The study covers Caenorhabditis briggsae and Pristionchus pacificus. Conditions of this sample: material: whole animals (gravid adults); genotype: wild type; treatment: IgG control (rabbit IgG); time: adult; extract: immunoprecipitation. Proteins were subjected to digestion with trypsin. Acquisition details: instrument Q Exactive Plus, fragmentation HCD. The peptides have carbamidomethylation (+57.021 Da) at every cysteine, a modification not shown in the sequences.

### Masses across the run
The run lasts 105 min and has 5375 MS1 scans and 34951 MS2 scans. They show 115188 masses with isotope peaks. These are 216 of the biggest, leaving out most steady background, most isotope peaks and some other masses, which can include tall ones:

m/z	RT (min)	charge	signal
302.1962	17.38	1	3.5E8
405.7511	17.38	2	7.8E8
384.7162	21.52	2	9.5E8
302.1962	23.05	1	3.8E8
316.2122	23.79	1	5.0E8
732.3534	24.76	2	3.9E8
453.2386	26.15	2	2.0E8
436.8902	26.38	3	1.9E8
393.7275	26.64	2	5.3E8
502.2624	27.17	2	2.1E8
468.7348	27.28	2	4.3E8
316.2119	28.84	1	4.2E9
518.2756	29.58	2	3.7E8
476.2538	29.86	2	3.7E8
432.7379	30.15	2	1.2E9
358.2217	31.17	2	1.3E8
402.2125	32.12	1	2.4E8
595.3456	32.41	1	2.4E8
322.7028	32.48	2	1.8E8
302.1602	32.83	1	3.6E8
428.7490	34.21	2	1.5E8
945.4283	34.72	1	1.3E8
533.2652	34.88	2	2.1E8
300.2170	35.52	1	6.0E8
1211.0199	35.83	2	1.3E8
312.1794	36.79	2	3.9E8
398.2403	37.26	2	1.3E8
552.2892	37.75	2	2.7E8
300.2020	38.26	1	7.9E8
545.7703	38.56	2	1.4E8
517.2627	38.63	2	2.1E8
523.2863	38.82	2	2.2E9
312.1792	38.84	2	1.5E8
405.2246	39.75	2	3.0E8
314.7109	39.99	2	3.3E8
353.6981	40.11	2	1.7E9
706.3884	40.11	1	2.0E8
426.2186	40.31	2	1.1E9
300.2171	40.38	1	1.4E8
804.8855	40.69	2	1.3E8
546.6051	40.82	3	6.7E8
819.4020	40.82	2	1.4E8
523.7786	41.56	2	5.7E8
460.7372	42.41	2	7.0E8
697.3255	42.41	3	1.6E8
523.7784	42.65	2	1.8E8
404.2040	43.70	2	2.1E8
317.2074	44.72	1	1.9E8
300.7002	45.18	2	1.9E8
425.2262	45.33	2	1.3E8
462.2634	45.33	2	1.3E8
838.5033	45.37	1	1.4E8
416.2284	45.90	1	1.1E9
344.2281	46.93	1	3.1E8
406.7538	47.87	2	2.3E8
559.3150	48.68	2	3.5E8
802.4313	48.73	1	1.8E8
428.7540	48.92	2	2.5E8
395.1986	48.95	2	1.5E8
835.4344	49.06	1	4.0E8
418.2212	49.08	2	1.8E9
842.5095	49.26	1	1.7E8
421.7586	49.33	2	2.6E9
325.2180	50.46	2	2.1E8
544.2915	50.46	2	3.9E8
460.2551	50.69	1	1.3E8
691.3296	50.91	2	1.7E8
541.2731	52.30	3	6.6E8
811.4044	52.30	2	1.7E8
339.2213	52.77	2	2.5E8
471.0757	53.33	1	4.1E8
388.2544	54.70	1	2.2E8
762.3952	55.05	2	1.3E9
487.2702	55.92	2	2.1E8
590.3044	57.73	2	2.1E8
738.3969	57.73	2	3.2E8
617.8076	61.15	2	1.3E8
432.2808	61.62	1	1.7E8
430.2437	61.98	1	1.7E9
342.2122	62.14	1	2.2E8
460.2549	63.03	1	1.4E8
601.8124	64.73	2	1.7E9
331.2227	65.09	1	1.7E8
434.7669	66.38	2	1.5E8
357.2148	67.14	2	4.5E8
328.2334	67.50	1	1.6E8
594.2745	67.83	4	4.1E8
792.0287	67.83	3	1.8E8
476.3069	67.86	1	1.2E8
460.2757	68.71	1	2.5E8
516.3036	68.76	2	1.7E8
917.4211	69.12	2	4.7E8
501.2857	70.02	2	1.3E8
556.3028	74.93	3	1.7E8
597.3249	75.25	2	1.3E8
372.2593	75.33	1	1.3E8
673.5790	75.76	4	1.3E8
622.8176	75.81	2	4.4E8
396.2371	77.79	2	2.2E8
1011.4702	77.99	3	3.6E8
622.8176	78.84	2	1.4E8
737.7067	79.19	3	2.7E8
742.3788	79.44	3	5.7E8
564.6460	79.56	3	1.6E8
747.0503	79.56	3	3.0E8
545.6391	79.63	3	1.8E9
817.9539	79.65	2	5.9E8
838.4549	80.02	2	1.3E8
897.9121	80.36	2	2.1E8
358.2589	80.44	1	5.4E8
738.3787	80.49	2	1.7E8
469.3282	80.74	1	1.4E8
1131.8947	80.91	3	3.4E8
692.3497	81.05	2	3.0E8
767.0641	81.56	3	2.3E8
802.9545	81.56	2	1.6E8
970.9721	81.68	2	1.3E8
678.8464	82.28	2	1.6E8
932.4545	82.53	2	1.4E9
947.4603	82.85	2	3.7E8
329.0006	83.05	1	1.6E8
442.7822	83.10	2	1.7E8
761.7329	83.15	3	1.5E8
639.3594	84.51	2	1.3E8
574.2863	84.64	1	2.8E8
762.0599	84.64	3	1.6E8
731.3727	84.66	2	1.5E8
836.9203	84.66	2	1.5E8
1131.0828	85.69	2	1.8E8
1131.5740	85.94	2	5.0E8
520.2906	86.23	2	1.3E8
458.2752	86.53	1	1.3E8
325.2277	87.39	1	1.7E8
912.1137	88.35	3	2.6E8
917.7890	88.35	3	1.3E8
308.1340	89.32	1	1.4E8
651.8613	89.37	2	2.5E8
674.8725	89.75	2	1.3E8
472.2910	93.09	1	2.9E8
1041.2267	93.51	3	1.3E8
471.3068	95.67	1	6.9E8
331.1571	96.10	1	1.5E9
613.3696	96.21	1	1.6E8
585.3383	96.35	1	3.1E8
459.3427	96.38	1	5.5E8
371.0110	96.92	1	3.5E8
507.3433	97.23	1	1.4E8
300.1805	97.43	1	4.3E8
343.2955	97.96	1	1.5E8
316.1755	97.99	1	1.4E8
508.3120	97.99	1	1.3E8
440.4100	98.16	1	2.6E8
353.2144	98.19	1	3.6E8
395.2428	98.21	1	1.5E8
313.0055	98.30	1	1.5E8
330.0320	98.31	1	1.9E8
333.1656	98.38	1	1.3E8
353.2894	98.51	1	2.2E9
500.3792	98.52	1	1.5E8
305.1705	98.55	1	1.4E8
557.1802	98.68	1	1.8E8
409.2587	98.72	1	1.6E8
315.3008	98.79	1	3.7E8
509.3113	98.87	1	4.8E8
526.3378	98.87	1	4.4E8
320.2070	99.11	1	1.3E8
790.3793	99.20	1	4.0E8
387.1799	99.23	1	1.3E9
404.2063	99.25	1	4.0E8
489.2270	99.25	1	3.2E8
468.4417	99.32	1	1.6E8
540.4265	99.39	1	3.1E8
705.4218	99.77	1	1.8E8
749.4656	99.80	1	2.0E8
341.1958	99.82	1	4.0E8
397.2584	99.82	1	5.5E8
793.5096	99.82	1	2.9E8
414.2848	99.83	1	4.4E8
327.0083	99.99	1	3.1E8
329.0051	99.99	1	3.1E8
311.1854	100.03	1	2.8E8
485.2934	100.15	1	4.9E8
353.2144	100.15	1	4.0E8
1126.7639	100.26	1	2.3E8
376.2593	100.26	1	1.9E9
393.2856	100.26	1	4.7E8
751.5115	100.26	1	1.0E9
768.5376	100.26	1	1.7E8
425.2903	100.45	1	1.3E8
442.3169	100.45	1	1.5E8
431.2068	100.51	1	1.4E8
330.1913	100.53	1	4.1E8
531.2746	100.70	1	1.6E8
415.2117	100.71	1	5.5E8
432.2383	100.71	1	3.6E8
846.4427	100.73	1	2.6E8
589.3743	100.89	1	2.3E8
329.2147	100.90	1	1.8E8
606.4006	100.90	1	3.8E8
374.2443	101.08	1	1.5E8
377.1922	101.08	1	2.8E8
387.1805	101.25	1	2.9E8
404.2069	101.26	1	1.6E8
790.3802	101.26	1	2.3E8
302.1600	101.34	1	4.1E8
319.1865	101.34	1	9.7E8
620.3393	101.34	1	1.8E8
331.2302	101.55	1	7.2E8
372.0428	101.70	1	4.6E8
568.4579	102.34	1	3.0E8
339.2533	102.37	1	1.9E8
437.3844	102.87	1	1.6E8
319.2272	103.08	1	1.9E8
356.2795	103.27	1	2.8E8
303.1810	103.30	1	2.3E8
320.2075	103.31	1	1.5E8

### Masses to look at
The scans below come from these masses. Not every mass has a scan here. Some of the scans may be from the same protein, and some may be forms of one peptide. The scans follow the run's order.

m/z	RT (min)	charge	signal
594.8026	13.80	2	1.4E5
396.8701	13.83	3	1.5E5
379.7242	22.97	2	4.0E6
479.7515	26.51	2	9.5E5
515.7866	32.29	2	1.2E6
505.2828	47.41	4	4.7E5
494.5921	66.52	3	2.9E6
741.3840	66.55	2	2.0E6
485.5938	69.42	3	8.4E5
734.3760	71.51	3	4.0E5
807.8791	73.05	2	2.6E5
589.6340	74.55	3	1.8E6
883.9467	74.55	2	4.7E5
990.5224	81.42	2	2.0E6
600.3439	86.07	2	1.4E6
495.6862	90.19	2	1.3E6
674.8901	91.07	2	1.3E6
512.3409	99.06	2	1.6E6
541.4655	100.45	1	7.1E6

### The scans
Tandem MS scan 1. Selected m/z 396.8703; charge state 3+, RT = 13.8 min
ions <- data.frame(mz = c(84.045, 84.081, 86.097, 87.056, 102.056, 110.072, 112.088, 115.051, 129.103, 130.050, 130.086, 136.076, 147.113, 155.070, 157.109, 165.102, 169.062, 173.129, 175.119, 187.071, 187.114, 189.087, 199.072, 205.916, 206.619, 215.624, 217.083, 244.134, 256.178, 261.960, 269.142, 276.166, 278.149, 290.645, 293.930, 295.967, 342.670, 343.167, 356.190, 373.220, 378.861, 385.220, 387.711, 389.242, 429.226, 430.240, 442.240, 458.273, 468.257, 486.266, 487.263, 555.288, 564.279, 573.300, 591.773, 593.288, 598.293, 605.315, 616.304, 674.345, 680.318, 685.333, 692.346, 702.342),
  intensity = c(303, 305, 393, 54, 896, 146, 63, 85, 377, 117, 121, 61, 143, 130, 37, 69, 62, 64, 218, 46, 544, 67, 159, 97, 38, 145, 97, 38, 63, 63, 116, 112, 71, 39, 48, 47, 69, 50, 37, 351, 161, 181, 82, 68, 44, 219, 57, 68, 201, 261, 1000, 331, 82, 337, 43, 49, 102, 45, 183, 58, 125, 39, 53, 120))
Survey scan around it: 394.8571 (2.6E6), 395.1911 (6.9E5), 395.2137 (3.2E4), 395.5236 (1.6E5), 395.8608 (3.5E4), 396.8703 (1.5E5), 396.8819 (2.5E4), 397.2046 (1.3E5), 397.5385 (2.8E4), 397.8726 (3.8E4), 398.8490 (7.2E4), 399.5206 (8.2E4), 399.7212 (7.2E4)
Interpretation: RVETSEGGPTR
Confidence in the match: 99%
Other candidates: nothing close
Protein: Amine oxidase (WBGene00280361, A0A2A6C1R2, Pristionchus pacificus)
Assigned peaks:
ion	m/z
imm. E-H2O	84.045
internal GG-CO	87.056
imm. E	102.056
imm. R-NH3	112.088
internal GG	115.051
y1-H2O	157.109
internal EG-H2O	169.062
y1	175.119
internal EG	187.071
y3(2+)	187.114
internal TS	189.087
internal SE-H2O	199.072
y4-H2O(2+)	206.619
y4(2+)	215.624
internal SE	217.083
y5(2+)	244.134
b2	256.178
y2	276.166
b5-H2O(2+)	278.149
b6-H2O(2+)	342.670
y3-NH3	356.190
y3	373.220
b3	385.220
y4	430.240
a4	458.273
b4-H2O	468.257
b4	486.266
y5	487.263
b5-H2O	555.288
b5	573.300
y6-H2O	598.293
y6	616.304
a6	674.345
y7-H2O	685.333
b6	702.342

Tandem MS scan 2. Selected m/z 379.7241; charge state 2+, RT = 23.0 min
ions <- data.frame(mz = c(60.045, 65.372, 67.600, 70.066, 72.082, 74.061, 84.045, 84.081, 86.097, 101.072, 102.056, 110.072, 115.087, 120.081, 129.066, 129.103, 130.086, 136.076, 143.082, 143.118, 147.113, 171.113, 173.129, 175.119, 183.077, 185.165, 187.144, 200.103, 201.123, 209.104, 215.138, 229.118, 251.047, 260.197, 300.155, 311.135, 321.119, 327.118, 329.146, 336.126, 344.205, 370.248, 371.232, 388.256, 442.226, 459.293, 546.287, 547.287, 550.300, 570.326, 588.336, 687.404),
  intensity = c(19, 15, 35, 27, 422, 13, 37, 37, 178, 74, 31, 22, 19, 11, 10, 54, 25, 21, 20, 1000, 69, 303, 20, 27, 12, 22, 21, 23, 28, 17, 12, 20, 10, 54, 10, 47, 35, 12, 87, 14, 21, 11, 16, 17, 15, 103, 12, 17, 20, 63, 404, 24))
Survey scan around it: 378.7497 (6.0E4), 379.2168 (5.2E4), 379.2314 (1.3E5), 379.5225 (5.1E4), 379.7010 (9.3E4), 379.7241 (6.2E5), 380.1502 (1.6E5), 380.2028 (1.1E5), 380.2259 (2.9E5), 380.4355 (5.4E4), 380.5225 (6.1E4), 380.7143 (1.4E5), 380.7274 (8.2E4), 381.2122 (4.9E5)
Interpretation: AVEAQIK
Confidence in the match: 95%
Other candidates: nothing close
Protein: Reticulon-like protein (WBGene00103713, A0A2A6CRC2, Pristionchus pacificus)
Assigned peaks:
ion	m/z
imm. V	72.082
imm. E-H2O	84.045
imm. K-NH3	84.081
imm. L/I	86.097
imm. Q	101.072
imm. E	102.056
y1-H2O	129.103
y1-NH3	130.086
a2	143.118
y1	147.113
b2	171.113
internal AQ	200.103
internal VE-CO	201.123
internal VE	229.118
y2	260.197
b3	300.155
internal EAQ-H2O	311.135
internal EAQ	329.146
y6(2+)	344.205
y3-H2O	370.248
y3-NH3	371.232
y3	388.256
y4	459.293
y5-H2O	570.326
y5	588.336
y6	687.404

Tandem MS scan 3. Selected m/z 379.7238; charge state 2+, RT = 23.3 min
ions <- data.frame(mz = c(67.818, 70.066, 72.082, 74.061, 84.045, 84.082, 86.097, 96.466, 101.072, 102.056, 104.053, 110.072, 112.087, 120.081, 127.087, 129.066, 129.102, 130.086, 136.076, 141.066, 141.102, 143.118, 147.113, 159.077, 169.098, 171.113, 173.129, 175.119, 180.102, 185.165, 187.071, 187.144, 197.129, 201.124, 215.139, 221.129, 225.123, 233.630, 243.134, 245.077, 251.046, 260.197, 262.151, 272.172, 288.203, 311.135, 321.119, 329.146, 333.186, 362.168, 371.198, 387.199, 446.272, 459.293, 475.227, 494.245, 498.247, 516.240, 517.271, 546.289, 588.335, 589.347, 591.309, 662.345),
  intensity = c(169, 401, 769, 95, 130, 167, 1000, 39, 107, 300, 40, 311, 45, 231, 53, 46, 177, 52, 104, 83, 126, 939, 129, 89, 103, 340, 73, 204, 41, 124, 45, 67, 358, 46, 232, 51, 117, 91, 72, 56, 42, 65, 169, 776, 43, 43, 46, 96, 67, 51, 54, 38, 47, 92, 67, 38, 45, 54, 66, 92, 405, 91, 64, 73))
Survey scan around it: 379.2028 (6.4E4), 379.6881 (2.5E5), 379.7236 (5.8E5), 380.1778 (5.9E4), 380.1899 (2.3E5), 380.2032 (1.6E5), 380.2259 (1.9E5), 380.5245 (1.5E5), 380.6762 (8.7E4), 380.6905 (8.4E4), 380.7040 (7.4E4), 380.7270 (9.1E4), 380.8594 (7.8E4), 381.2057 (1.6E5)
The same precursor as scan 2 and at about the same time. Shared peaks include scan 2's b2, y1, y2, y4 and y5.
Interpretation: AVEAQIK
Confidence in the match: 80%
Other candidates: nothing close
Protein: Reticulon-like protein (WBGene00103713, A0A2A6CRC2, Pristionchus pacificus), if the peptide is right
Assigned peaks:
ion	m/z
imm. V	72.082
imm. E-H2O	84.045
imm. K-NH3	84.082
imm. L/I	86.097
imm. Q	101.072
imm. E	102.056
y1-H2O	129.102
y1-NH3	130.086
a2	143.118
y1	147.113
b2	171.113
y2	260.197
internal EAQ-H2O	311.135
internal EAQ	329.146
y4	459.293
y5	588.335

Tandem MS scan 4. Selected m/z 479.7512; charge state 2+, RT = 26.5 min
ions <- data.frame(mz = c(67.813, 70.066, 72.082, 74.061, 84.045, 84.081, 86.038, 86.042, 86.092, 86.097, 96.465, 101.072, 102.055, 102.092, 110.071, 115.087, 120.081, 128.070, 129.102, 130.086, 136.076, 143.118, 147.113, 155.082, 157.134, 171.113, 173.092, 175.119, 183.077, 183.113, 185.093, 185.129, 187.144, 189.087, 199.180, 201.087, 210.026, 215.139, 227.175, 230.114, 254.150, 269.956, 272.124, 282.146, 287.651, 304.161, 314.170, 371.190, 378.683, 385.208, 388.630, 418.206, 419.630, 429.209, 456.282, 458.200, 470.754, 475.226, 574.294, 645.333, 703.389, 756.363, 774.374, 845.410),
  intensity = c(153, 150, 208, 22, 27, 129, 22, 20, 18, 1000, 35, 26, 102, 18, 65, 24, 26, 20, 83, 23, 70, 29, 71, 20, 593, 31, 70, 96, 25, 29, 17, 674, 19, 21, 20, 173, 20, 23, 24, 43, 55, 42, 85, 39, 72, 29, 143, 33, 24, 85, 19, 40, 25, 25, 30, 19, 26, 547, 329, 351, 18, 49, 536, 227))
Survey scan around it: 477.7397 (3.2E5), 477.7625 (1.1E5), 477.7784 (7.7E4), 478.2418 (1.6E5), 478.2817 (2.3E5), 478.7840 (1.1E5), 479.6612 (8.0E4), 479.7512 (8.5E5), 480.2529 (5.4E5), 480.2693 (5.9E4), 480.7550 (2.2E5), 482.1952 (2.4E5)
Interpretation: LAEAVGNER
Confidence in the match: 99%
Other candidates: nothing close
Protein: Amine oxidase (WBGene00280361, A0A2A6C1R2, Pristionchus pacificus)
Assigned peaks:
ion	m/z
imm. V	72.082
imm. E-H2O	84.045
imm. L/I	86.097
imm. E	102.055
internal AV-CO	143.118
a2	157.134
internal AV	171.113
internal AE-CO	173.092
y1	175.119
internal AE-H2O	183.077
b2	185.129
internal AE	201.087
internal AEA	272.124
y5(2+)	287.651
y2	304.161
b3	314.170
internal AEAV	371.190
y7-H2O(2+)	378.683
b4	385.208
y3	418.206
y4-NH3	458.200
y4	475.226
y5	574.294
y6	645.333
y7-H2O	756.363
y7	774.374
y8	845.410

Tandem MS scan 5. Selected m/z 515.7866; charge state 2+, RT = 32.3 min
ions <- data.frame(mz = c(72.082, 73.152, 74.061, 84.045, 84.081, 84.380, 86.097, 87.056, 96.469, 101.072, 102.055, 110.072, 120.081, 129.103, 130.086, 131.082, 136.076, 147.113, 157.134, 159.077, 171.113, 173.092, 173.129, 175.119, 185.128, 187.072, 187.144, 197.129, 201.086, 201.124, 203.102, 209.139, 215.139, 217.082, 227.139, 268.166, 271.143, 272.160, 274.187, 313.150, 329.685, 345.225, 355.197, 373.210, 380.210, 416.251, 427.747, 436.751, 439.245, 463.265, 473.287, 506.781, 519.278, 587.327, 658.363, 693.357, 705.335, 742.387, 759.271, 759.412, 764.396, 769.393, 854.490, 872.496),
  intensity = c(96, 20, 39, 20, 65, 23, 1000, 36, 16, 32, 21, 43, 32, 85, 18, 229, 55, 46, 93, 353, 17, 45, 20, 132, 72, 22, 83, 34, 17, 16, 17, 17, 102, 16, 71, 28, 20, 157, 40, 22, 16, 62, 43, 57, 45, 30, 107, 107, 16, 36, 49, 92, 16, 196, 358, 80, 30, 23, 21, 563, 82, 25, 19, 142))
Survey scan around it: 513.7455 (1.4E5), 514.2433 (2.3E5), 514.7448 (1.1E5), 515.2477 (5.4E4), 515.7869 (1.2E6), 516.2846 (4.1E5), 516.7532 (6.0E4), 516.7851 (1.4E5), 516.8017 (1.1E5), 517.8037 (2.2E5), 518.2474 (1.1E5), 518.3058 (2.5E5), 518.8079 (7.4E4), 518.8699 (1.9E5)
Interpretation: SALTANQAVR
Confidence in the match: 99%
Other candidates: nothing close
Protein: SRP54 domain-containing protein (WBGene00116888, A0A2A6CZI2, Pristionchus pacificus)
Assigned peaks:
ion	m/z
imm. V	72.082
imm. T	74.061
imm. Q-NH3	84.045
imm. L/I	86.097
imm. N	87.056
imm. Q	101.072
a2	131.082
internal AL-CO	157.134
b2	159.077
internal AV	171.113
internal TA	173.092
y1	175.119
internal AL	185.128
internal LT-CO	187.144
internal LT-H2O	197.129
internal LT	215.139
b3	272.160
y2	274.187
y6(2+)	329.685
y3	345.225
b4-H2O	355.197
b4	373.210
y7(2+)	380.210
y8-H2O(2+)	427.747
y8(2+)	436.751
y9-H2O(2+)	463.265
y4	473.287
p-H2O(2+)	506.781
y5	587.327
y6	658.363
y7-NH3	742.387
y7	759.412
y8-H2O	854.490
y8	872.496

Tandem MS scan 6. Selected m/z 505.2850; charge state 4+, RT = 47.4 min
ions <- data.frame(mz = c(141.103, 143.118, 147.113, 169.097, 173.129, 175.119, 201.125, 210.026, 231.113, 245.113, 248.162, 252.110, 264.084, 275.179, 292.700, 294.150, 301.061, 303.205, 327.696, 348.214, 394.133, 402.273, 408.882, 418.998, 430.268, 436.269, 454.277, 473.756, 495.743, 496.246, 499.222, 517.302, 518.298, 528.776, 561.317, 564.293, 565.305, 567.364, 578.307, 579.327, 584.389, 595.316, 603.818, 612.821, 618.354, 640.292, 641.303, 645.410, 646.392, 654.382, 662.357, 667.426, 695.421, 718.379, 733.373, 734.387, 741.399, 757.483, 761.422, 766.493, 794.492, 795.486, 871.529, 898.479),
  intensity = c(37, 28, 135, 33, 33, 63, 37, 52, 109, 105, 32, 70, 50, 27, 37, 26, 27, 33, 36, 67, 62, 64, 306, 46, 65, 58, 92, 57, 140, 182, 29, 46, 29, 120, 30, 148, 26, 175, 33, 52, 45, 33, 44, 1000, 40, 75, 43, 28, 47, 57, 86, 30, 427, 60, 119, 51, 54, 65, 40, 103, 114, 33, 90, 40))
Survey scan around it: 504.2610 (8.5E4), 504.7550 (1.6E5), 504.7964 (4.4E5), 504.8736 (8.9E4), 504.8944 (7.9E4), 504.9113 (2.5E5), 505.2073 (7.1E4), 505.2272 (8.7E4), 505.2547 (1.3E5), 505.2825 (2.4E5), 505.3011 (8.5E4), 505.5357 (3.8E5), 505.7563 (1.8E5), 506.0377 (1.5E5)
Interpretation: RPISLQVPAGTHDKETIR
Confidence in the match: 99%
Other candidates: nothing close
Protein: Dnj-10 (WBGene00276361, A0A2A6CHH7, Pristionchus pacificus)
Assigned peaks:
ion	m/z
internal PA-CO	141.103
internal PA	169.097
internal IS-CO	173.129
y1	175.119
internal IS	201.125
b5-H2O(2+)	275.179
b6(2+)	348.214
y11(3+)	408.882
b4-H2O	436.269
b4	454.277
y4	518.298
y9(2+)	528.776
y10(2+)	564.293
b5	567.364
y11-H2O(2+)	603.818
y11(2+)	612.821
y5	646.392
y12(2+)	662.357
a6	667.426
b6	695.421
y6	761.422
a7	766.493
b7	794.492
y7	898.479
Likely interfering peptide: QFDTDVGVK (2+, m/z 504.75): y1 147.113, y3 303.205, y4 402.273, y5 517.302, y7 733.373

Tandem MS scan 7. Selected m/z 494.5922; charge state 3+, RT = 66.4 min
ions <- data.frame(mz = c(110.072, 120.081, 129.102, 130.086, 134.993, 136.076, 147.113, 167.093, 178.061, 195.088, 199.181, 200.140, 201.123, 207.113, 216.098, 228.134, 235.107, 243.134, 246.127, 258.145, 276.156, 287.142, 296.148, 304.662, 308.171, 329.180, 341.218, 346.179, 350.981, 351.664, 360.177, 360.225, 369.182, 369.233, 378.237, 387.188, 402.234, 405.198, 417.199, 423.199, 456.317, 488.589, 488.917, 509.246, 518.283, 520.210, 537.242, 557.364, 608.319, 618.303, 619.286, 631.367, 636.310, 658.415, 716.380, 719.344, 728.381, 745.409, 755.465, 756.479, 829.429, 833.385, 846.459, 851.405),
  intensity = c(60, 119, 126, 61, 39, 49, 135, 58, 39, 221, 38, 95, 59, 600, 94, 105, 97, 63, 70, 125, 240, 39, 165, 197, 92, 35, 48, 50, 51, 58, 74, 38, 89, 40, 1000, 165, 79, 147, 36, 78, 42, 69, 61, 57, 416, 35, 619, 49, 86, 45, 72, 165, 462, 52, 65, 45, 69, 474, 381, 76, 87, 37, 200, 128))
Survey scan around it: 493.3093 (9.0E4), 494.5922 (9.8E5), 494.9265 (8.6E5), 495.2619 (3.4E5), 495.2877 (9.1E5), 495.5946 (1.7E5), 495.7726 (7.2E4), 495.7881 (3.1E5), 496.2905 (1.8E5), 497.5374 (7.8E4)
Interpretation: GHIDNVTNILEEK
Confidence in the match: 99%
Other candidates: nothing close
Protein: Reticulon-like protein (WBGene00103713, A0A2A6CRC2, Pristionchus pacificus)
Assigned peaks:
ion	m/z
imm. H	110.072
y1-H2O	129.102
y1-NH3	130.086
y1	147.113
a2	167.093
b2	195.088
internal NI-CO	200.140
internal VT	201.123
internal TN	216.098
internal NI	228.134
internal LE	243.134
y2-H2O	258.145
y2	276.156
b3	308.171
internal TNI	329.180
internal NIL	341.218
b7-H2O(2+)	360.177
b7(2+)	369.182
y3-H2O	387.188
y3	405.198
b8-H2O(2+)	417.199
b4	423.199
p-H2O(3+)	488.589
p-NH3(3+)	488.917
a5	509.246
y4	518.283
b5	537.242
a6	608.319
b6-H2O	618.303
b6-NH3	619.286
y5	631.367
b6	636.310
b7-H2O	719.344
y6-NH3	728.381
y6	745.409
y7-NH3	829.429
b8-H2O	833.385
y7	846.459
b8	851.405
Likely interfering peptide: SFPTTPLVK (2+, m/z 495.29): b2 235.107, y4 456.317, y5 557.364, y6 658.415, y7 755.465

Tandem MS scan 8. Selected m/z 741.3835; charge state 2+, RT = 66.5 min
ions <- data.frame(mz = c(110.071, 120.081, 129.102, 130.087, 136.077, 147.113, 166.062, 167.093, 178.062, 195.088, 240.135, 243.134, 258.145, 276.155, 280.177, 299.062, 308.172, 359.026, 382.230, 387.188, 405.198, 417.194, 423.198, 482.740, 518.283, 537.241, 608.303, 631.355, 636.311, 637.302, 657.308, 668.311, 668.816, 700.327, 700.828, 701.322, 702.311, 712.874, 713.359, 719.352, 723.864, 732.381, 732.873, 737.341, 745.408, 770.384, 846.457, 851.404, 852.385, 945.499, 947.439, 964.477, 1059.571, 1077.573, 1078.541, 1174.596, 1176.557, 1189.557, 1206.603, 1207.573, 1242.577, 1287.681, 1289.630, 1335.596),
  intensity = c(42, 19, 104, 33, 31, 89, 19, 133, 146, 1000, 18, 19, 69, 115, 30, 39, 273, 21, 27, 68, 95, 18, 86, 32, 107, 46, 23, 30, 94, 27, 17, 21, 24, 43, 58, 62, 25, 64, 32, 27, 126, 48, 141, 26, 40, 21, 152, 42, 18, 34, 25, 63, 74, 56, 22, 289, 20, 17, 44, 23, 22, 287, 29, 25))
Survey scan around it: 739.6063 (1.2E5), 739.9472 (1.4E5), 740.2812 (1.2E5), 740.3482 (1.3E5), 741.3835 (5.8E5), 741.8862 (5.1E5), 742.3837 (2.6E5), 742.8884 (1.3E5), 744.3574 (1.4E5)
Same neutral mass as scan 7, in a different charge state and at about the same time. Shared peaks include that scan's b6, b8, y1, y2, y3, y4, y6 and y7.
Interpretation: GHIDNVTNILEEK
Confidence in the match: 99%
Other candidates: nothing close
Protein: Reticulon-like protein (WBGene00103713, A0A2A6CRC2, Pristionchus pacificus)
Assigned peaks:
ion	m/z
imm. H	110.071
y1-H2O	129.102
y1-NH3	130.087
y1	147.113
a2	167.093
b2	195.088
internal LE	243.134
y2-H2O	258.145
y2	276.155
a3	280.177
b3	308.172
y3-H2O	387.188
y3	405.198
b8-H2O(2+)	417.194
b4	423.198
y4	518.283
b5	537.241
b6	636.311
y12(2+)	712.874
b7-H2O	719.352
p-H2O(2+)	732.381
p-NH3(2+)	732.873
y6	745.408
y7	846.457
b8	851.404
b9	964.477
y9	1059.571
b10	1077.573
y10	1174.596
b11	1206.603
y11	1287.681

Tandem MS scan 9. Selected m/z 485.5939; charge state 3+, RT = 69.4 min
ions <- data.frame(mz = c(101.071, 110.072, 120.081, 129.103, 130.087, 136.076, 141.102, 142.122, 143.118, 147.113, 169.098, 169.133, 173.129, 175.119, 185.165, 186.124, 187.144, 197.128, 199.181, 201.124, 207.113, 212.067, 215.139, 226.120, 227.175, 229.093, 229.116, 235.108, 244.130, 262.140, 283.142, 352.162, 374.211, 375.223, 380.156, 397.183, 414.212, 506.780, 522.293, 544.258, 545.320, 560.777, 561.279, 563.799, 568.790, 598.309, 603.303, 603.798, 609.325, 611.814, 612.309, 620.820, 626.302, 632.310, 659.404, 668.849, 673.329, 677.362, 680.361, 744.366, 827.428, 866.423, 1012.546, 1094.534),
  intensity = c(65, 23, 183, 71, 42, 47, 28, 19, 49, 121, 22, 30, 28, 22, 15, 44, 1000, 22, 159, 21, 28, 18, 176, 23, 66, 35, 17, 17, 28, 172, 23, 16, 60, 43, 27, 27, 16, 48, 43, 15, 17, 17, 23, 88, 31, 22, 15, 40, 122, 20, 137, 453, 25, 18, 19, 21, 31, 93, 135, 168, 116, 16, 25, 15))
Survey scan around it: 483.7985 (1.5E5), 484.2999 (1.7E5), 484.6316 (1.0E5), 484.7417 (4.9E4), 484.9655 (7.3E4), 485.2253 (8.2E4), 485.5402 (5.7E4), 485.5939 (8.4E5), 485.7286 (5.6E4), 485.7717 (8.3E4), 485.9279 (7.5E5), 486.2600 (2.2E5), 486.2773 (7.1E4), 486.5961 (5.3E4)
Interpretation: none found

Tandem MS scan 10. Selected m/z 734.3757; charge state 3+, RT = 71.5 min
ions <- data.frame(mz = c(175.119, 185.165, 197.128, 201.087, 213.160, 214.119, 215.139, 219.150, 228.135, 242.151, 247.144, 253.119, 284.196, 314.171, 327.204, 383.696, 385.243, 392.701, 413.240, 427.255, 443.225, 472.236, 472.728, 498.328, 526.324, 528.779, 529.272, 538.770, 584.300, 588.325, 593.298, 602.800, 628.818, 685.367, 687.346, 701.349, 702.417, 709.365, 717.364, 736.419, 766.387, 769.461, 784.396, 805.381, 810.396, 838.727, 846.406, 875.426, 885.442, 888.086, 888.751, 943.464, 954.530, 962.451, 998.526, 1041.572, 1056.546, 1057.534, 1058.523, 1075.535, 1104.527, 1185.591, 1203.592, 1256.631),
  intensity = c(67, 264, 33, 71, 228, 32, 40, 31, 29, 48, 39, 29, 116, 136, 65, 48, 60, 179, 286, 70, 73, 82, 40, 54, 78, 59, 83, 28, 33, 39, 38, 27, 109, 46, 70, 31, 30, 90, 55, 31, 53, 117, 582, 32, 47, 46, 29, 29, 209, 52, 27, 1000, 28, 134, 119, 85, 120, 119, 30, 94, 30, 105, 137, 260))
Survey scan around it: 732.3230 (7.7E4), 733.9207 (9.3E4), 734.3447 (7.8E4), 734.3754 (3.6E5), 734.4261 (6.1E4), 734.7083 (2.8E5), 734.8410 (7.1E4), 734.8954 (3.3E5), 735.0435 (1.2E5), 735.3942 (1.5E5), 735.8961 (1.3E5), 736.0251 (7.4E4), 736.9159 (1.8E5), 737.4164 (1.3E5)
Interpretation: VPGIYEDTSIQITPGTGSHTK
Confidence in the match: 90%
Other candidates: nothing close
Protein: Dnj-10 (WBGene00276361, A0A2A6CHH7, Pristionchus pacificus)
Assigned peaks:
ion	m/z
b2	197.128
y8-H2O(2+)	383.696
y8(2+)	392.701
y9(2+)	443.225
y5	529.272
y7	687.346
y20(3+)	701.349
y8-H2O	766.387
y8	784.396
y9	885.442
b9	962.451
y10	998.526
b10	1075.535
b11-H2O	1185.591
b11	1203.592

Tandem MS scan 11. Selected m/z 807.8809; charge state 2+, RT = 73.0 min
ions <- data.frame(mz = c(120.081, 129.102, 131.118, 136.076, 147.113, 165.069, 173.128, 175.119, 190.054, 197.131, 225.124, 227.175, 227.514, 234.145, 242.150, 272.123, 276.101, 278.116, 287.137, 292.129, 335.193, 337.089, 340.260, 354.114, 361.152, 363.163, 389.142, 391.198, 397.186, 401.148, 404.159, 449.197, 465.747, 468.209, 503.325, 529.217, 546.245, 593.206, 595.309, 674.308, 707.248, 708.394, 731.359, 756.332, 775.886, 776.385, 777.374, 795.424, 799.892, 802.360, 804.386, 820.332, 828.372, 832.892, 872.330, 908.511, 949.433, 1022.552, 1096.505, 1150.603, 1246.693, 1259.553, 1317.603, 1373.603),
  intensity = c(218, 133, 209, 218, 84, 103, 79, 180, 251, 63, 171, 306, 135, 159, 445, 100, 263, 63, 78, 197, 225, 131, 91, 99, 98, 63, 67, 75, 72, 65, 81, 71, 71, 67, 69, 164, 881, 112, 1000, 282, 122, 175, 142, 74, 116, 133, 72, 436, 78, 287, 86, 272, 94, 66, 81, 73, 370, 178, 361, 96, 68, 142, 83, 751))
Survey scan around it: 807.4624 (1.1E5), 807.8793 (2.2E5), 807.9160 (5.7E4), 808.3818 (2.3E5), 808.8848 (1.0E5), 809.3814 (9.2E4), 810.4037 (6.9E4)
Interpretation: LQGGYFFQQPCNR
Confidence in the match: 99%
Other candidates: nothing close
Protein: Dnj-10 (WBGene00276361, A0A2A6CHH7, Pristionchus pacificus)
Assigned peaks:
ion	m/z
imm. F	120.081
imm. Y	136.076
y1	175.119
b2-NH3	225.124
b2	242.150
internal GGY	278.116
y3	449.197
y4-NH3	529.217
y4	546.245
y5	674.308
y6	802.360
y7	949.433
y8	1096.505
y9	1259.553
y11	1373.603

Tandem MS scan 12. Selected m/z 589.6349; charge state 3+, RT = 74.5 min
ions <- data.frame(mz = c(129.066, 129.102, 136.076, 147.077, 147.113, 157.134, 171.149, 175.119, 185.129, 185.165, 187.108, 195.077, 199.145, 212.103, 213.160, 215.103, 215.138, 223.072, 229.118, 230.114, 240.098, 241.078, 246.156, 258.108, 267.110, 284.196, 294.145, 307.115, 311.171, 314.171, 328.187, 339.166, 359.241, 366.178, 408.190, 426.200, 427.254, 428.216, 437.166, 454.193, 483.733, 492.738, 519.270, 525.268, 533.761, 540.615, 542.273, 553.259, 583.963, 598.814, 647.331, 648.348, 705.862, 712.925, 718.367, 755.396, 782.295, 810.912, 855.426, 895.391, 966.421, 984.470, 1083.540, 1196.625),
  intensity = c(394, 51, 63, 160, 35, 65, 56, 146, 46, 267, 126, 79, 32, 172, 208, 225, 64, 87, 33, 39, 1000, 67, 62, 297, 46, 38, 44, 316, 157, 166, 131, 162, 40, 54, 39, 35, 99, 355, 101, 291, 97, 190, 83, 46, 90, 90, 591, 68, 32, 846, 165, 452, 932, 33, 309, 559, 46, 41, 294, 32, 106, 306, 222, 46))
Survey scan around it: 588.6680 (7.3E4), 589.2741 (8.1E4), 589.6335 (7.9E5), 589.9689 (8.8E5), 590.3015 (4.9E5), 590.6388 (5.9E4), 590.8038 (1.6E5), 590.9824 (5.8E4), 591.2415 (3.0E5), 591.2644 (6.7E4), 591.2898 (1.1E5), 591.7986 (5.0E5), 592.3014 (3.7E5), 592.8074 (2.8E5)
Interpretation: EQVDVIVEHAQCLAR
Confidence in the match: 99%
Other candidates: nothing close
Protein: Reticulon-like protein (WBGene00103713, A0A2A6CRC2, Pristionchus pacificus)
Assigned peaks:
ion	m/z
internal LA-CO	157.134
y1	175.119
internal LA	185.129
internal VI-CO	185.165
internal VD-CO	187.108
internal VI	213.160
internal VD	215.103
internal VE	229.118
a2	230.114
b2-H2O	240.098
y2	246.156
b2	258.108
internal EH	267.110
internal VDV	314.171
internal DVI	328.187
b3-H2O	339.166
y3	359.241
internal VEH	366.178
internal VDVI	427.254
y7(2+)	428.216
b4-H2O	454.193
y8-H2O(2+)	483.733
y8(2+)	492.738
y4	519.270
b9(2+)	525.268
y9-NH3(2+)	533.761
y9(2+)	542.273
b5-H2O	553.259
p-NH3(3+)	583.963
y10(2+)	598.814
y5	647.331
y11(2+)	648.348
y12(2+)	705.862
y6	718.367
y13(2+)	755.396
y14-NH3(2+)	810.912
y7	855.426
y8	984.470
y9	1083.540
y10	1196.625

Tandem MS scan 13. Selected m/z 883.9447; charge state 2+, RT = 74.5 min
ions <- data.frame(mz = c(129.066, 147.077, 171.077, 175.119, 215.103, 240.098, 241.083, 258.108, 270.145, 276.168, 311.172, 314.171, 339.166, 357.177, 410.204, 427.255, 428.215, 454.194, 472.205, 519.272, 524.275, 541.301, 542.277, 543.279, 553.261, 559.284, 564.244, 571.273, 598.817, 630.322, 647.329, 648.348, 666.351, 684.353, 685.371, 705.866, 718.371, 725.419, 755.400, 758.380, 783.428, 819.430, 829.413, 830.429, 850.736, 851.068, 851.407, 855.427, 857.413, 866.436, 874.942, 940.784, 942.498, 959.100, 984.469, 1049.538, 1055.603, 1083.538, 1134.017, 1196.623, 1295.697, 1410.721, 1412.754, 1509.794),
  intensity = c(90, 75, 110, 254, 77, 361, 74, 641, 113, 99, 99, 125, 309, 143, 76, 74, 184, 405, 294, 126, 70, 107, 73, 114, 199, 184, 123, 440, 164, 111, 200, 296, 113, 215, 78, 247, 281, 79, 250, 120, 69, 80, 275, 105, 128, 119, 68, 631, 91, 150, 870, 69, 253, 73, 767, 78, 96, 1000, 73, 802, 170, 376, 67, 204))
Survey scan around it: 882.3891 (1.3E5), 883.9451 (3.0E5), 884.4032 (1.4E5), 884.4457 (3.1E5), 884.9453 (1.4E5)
Same neutral mass as scan 12, at another charge and at about the same time. Shared peaks include scan 12's y8, y9, y9(2+), y10, y10(2+), y11(2+), y12(2+) and y13(2+).
Interpretation: EQVDVIVEHAQCLAR
Confidence in the match: 99%
Other candidates: nothing close
Protein: Reticulon-like protein (WBGene00103713, A0A2A6CRC2, Pristionchus pacificus)
Assigned peaks:
ion	m/z
y1	175.119
internal VD	215.103
b2-H2O	240.098
b2-NH3	241.083
b2	258.108
internal VDV	314.171
b3-H2O	339.166
b3	357.177
internal VDVI	427.255
y7(2+)	428.215
b4-H2O	454.194
b4	472.205
y4	519.272
y9(2+)	542.277
a5	543.279
b5-H2O	553.261
b5	571.273
y10(2+)	598.817
y5	647.329
y11(2+)	648.348
b6-H2O	666.351
b6	684.353
y12(2+)	705.866
y6	718.371
y13(2+)	755.400
b7	783.428
y14(2+)	819.430
y7	855.427
p-H2O(2+)	874.942
y8	984.469
b9	1049.538
y9	1083.538
y10	1196.623
y11	1295.697
y12	1410.721
y13	1509.794

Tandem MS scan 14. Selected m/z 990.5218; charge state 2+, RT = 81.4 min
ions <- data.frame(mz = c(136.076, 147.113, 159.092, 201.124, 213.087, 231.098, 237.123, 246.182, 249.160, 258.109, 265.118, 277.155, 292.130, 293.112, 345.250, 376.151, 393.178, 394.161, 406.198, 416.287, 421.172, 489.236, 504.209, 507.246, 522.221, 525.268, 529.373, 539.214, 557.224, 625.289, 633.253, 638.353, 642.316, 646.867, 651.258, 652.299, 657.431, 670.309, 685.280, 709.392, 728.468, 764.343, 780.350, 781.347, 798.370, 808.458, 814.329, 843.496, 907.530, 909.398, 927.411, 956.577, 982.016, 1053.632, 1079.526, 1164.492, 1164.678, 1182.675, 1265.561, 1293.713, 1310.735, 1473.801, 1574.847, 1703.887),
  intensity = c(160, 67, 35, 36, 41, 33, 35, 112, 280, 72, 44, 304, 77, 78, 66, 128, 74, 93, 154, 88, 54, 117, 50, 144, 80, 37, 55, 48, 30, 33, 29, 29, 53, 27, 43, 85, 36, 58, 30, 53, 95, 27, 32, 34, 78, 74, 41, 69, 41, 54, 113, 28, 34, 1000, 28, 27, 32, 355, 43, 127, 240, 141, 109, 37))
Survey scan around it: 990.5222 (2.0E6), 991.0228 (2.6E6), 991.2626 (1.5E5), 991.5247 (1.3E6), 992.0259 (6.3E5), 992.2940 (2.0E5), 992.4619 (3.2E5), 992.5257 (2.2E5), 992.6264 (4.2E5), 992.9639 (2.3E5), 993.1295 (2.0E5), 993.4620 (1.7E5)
Interpretation: IYETYQEPIDAQLAVVK
Confidence in the match: 99%
Other candidates: nothing close
Protein: Reticulon-like protein (WBGene00103713, A0A2A6CRC2, Pristionchus pacificus)
Assigned peaks:
ion	m/z
imm. Y	136.076
y1	147.113
internal ET-H2O	213.087
internal ET	231.098
internal TY-CO	237.123
y2	246.182
a2	249.160
internal QE	258.109
internal TY	265.118
b2	277.155
internal YQ	292.130
internal YE	293.112
y3	345.250
internal YET-H2O	376.151
internal TYQ	393.178
internal YET	394.161
b3	406.198
y4	416.287
internal YQE	421.172
b4-H2O	489.236
b4	507.246
internal ETYQ	522.221
internal PIDAQ	525.268
y5	529.373
internal YETY	557.224
internal PIDAQL	638.353
a5	642.316
y12-H2O(2+)	646.867
b5-H2O	652.299
y6	657.431
b5	670.309
y7	728.468
b6-H2O	780.350
b6-NH3	781.347
b6	798.370
y8	843.496
b7-H2O	909.398
b7	927.411
y9	956.577
p-NH3(2+)	982.016
y10	1053.632
y11	1182.675
y12-NH3	1293.713
y12	1310.735
y13	1473.801
y14	1574.847
y15	1703.887

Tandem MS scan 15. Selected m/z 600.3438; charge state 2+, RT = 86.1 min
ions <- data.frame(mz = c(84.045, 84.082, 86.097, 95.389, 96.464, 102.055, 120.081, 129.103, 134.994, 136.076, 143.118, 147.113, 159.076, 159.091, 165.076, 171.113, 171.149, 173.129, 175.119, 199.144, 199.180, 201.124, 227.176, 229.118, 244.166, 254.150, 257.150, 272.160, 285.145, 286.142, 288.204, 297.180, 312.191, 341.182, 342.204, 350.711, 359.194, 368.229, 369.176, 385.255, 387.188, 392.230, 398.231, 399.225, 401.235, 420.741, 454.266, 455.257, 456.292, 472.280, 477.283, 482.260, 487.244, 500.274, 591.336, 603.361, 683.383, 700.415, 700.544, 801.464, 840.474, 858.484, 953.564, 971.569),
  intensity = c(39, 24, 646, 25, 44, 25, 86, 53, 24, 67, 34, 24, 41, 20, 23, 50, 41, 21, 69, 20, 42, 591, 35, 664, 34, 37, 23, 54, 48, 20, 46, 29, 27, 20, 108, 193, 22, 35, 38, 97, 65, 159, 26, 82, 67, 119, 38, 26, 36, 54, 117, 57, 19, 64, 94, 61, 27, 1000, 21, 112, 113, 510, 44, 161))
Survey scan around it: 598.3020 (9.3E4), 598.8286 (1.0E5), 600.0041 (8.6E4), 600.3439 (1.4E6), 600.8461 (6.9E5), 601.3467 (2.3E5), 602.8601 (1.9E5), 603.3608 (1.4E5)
Interpretation: DLLGTPFAPIR
Confidence in the match: 99%
Other candidates: nothing close
Protein: Uncharacterized protein (WBGene00278975, A0A2A6C288, Pristionchus pacificus)
Assigned peaks:
ion	m/z
imm. L/I	86.097
imm. F	120.081
internal LG-CO	143.118
internal GT	159.076
internal LG	171.113
y1	175.119
internal LL-CO	199.180
a2	201.124
internal LL	227.176
b2	229.118
internal LGT-H2O	254.150
internal LGT	272.160
y2	288.204
b3	342.204
y6(2+)	350.711
y3-NH3	368.229
y3	385.255
y7-H2O(2+)	392.230
b4	399.225
y7(2+)	401.235
y8-H2O(2+)	420.741
y4	456.292
a5	472.280
y9-H2O(2+)	477.283
b5-H2O	482.260
b5	500.274
p-H2O(2+)	591.336
y5	603.361
y6-NH3	683.383
y6	700.415
y7	801.464
y8-H2O	840.474
y8	858.484
y9-H2O	953.564
y9	971.569

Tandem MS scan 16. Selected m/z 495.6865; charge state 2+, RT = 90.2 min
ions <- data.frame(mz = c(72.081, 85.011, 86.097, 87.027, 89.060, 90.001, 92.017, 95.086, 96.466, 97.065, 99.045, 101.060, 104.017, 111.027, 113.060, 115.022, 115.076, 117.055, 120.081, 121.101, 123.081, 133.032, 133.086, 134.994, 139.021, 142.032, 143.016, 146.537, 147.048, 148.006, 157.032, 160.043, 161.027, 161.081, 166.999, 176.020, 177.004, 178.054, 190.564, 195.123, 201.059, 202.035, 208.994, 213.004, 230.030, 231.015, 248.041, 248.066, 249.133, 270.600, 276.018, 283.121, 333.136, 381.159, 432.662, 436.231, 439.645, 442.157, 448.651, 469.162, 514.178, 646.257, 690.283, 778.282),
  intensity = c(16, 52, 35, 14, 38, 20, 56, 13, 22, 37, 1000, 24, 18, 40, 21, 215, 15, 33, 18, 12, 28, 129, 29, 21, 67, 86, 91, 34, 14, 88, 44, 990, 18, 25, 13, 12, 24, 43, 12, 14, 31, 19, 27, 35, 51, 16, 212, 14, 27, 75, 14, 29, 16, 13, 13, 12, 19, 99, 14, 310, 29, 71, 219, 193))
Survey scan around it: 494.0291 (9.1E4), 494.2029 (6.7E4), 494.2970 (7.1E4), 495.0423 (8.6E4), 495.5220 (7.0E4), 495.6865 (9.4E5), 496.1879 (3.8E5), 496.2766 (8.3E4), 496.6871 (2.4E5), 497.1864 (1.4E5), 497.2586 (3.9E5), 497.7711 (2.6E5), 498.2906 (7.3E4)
Interpretation: none found

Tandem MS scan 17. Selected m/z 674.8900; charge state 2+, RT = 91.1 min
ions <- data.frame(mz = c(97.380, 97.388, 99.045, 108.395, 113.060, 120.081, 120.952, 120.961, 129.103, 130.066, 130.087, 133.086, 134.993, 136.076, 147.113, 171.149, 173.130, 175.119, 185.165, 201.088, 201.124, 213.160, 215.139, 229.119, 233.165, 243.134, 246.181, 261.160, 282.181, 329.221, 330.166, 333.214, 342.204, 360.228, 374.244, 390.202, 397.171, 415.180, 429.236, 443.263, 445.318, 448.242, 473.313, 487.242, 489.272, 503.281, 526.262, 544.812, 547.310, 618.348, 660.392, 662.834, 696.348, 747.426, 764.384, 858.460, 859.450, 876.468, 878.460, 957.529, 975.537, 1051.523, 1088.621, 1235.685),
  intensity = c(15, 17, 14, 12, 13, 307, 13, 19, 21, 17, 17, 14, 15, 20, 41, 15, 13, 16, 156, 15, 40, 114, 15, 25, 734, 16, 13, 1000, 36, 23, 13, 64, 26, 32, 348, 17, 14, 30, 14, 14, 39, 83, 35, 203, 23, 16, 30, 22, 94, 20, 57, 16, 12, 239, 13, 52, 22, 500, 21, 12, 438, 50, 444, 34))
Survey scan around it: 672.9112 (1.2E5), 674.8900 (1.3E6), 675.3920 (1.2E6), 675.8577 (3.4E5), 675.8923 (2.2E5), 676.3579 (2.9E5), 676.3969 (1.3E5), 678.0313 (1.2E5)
Interpretation: LFLVESIVDSVK
Confidence in the match: 99%
Other candidates: nothing close
Protein: Reticulon-like protein (WBGene00103713, A0A2A6CRC2, Pristionchus pacificus)
Assigned peaks:
ion	m/z
imm. F	120.081
y1-H2O	129.103
y1-NH3	130.087
y1	147.113
internal SI-CO	173.130
internal LV-CO	185.165
internal SI	201.124
internal LV	213.160
internal VE	229.119
a2	233.165
y2	246.181
b2	261.160
internal ESI	330.166
y3	333.214
internal LVE	342.204
internal FLV	360.228
b3	374.244
internal LVES	429.236
a4	445.318
y4	448.242
b4	473.313
internal FLVE	489.272
y10(2+)	544.812
y5	547.310
y11(2+)	618.348
y6	660.392
y7	747.426
y8-H2O	858.460
y8	876.468
y9-H2O	957.529
y9	975.537
y10	1088.621
y11	1235.685

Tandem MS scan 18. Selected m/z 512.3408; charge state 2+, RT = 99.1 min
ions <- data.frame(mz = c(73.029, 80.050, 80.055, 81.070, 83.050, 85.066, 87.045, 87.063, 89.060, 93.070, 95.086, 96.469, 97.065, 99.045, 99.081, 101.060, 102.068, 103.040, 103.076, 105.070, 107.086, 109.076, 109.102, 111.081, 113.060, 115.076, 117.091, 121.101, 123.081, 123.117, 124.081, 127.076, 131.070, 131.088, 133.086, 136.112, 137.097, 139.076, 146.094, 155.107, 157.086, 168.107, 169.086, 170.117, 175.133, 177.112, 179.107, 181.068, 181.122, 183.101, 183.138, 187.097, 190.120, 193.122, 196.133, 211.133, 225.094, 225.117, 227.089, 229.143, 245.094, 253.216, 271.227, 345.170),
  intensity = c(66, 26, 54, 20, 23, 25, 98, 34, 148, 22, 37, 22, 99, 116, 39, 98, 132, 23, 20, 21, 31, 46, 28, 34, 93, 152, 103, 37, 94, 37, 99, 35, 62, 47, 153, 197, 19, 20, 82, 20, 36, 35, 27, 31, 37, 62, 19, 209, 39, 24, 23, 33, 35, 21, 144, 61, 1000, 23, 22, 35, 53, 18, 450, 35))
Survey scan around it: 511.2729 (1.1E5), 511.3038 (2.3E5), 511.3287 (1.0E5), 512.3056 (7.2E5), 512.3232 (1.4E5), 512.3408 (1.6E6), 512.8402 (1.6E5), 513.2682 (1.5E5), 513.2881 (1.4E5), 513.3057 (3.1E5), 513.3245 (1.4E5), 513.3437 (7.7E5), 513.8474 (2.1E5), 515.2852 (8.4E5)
Interpretation: none found

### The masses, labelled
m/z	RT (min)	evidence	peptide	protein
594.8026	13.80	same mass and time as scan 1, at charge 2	RVETSEGGPTR	Amine oxidase (A0A2A6C1R2)
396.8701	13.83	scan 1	RVETSEGGPTR	Amine oxidase (A0A2A6C1R2)
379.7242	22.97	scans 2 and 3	AVEAQIK	Reticulon-like protein (A0A2A6CRC2)
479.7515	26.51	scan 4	LAEAVGNER	Amine oxidase (A0A2A6C1R2)
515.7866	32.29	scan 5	SALTANQAVR	SRP54 domain-containing protein (A0A2A6CZI2)
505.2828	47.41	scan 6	RPISLQVPAGTHDKETIR	Dnj-10 (A0A2A6CHH7)
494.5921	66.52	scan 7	GHIDNVTNILEEK	Reticulon-like protein (A0A2A6CRC2)
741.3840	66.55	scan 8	GHIDNVTNILEEK	Reticulon-like protein (A0A2A6CRC2)
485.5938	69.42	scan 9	not assigned	-
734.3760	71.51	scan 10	VPGIYEDTSIQITPGTGSHTK	Dnj-10 (A0A2A6CHH7)
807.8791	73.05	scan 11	LQGGYFFQQPCNR	Dnj-10 (A0A2A6CHH7)
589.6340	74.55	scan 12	EQVDVIVEHAQCLAR	Reticulon-like protein (A0A2A6CRC2)
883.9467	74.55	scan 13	EQVDVIVEHAQCLAR	Reticulon-like protein (A0A2A6CRC2)
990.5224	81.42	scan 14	IYETYQEPIDAQLAVVK	Reticulon-like protein (A0A2A6CRC2)
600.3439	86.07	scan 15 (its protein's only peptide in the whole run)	DLLGTPFAPIR	Uncharacterized protein (A0A2A6C288) (rests on one peptide)
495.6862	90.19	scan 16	not assigned	-
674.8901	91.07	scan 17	LFLVESIVDSVK	Reticulon-like protein (A0A2A6CRC2)
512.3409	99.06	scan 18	not assigned	-
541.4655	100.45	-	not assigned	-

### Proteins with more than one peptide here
- Scans 1 and 4: 2 peptides of Amine oxidase (WBGene00280361, A0A2A6C1R2, Pristionchus pacificus). These scans cover residues 232-240 and 249-259 of its 552 residues.
- Scans 2, 7, 8, 12, 13, 14 and 17: 5 peptides of Reticulon-like protein (WBGene00103713, A0A2A6CRC2, Pristionchus pacificus). These scans cover residues 701-707, 732-746, 751-762 and 796-825 of its 841 residues. Scan 3 may belong here too.
- Scans 6, 10 and 11: 3 peptides of Dnj-10 (WBGene00276361, A0A2A6CHH7, Pristionchus pacificus). These scans cover residues 244-256, 281-298 and 344-364 of its 488 residues.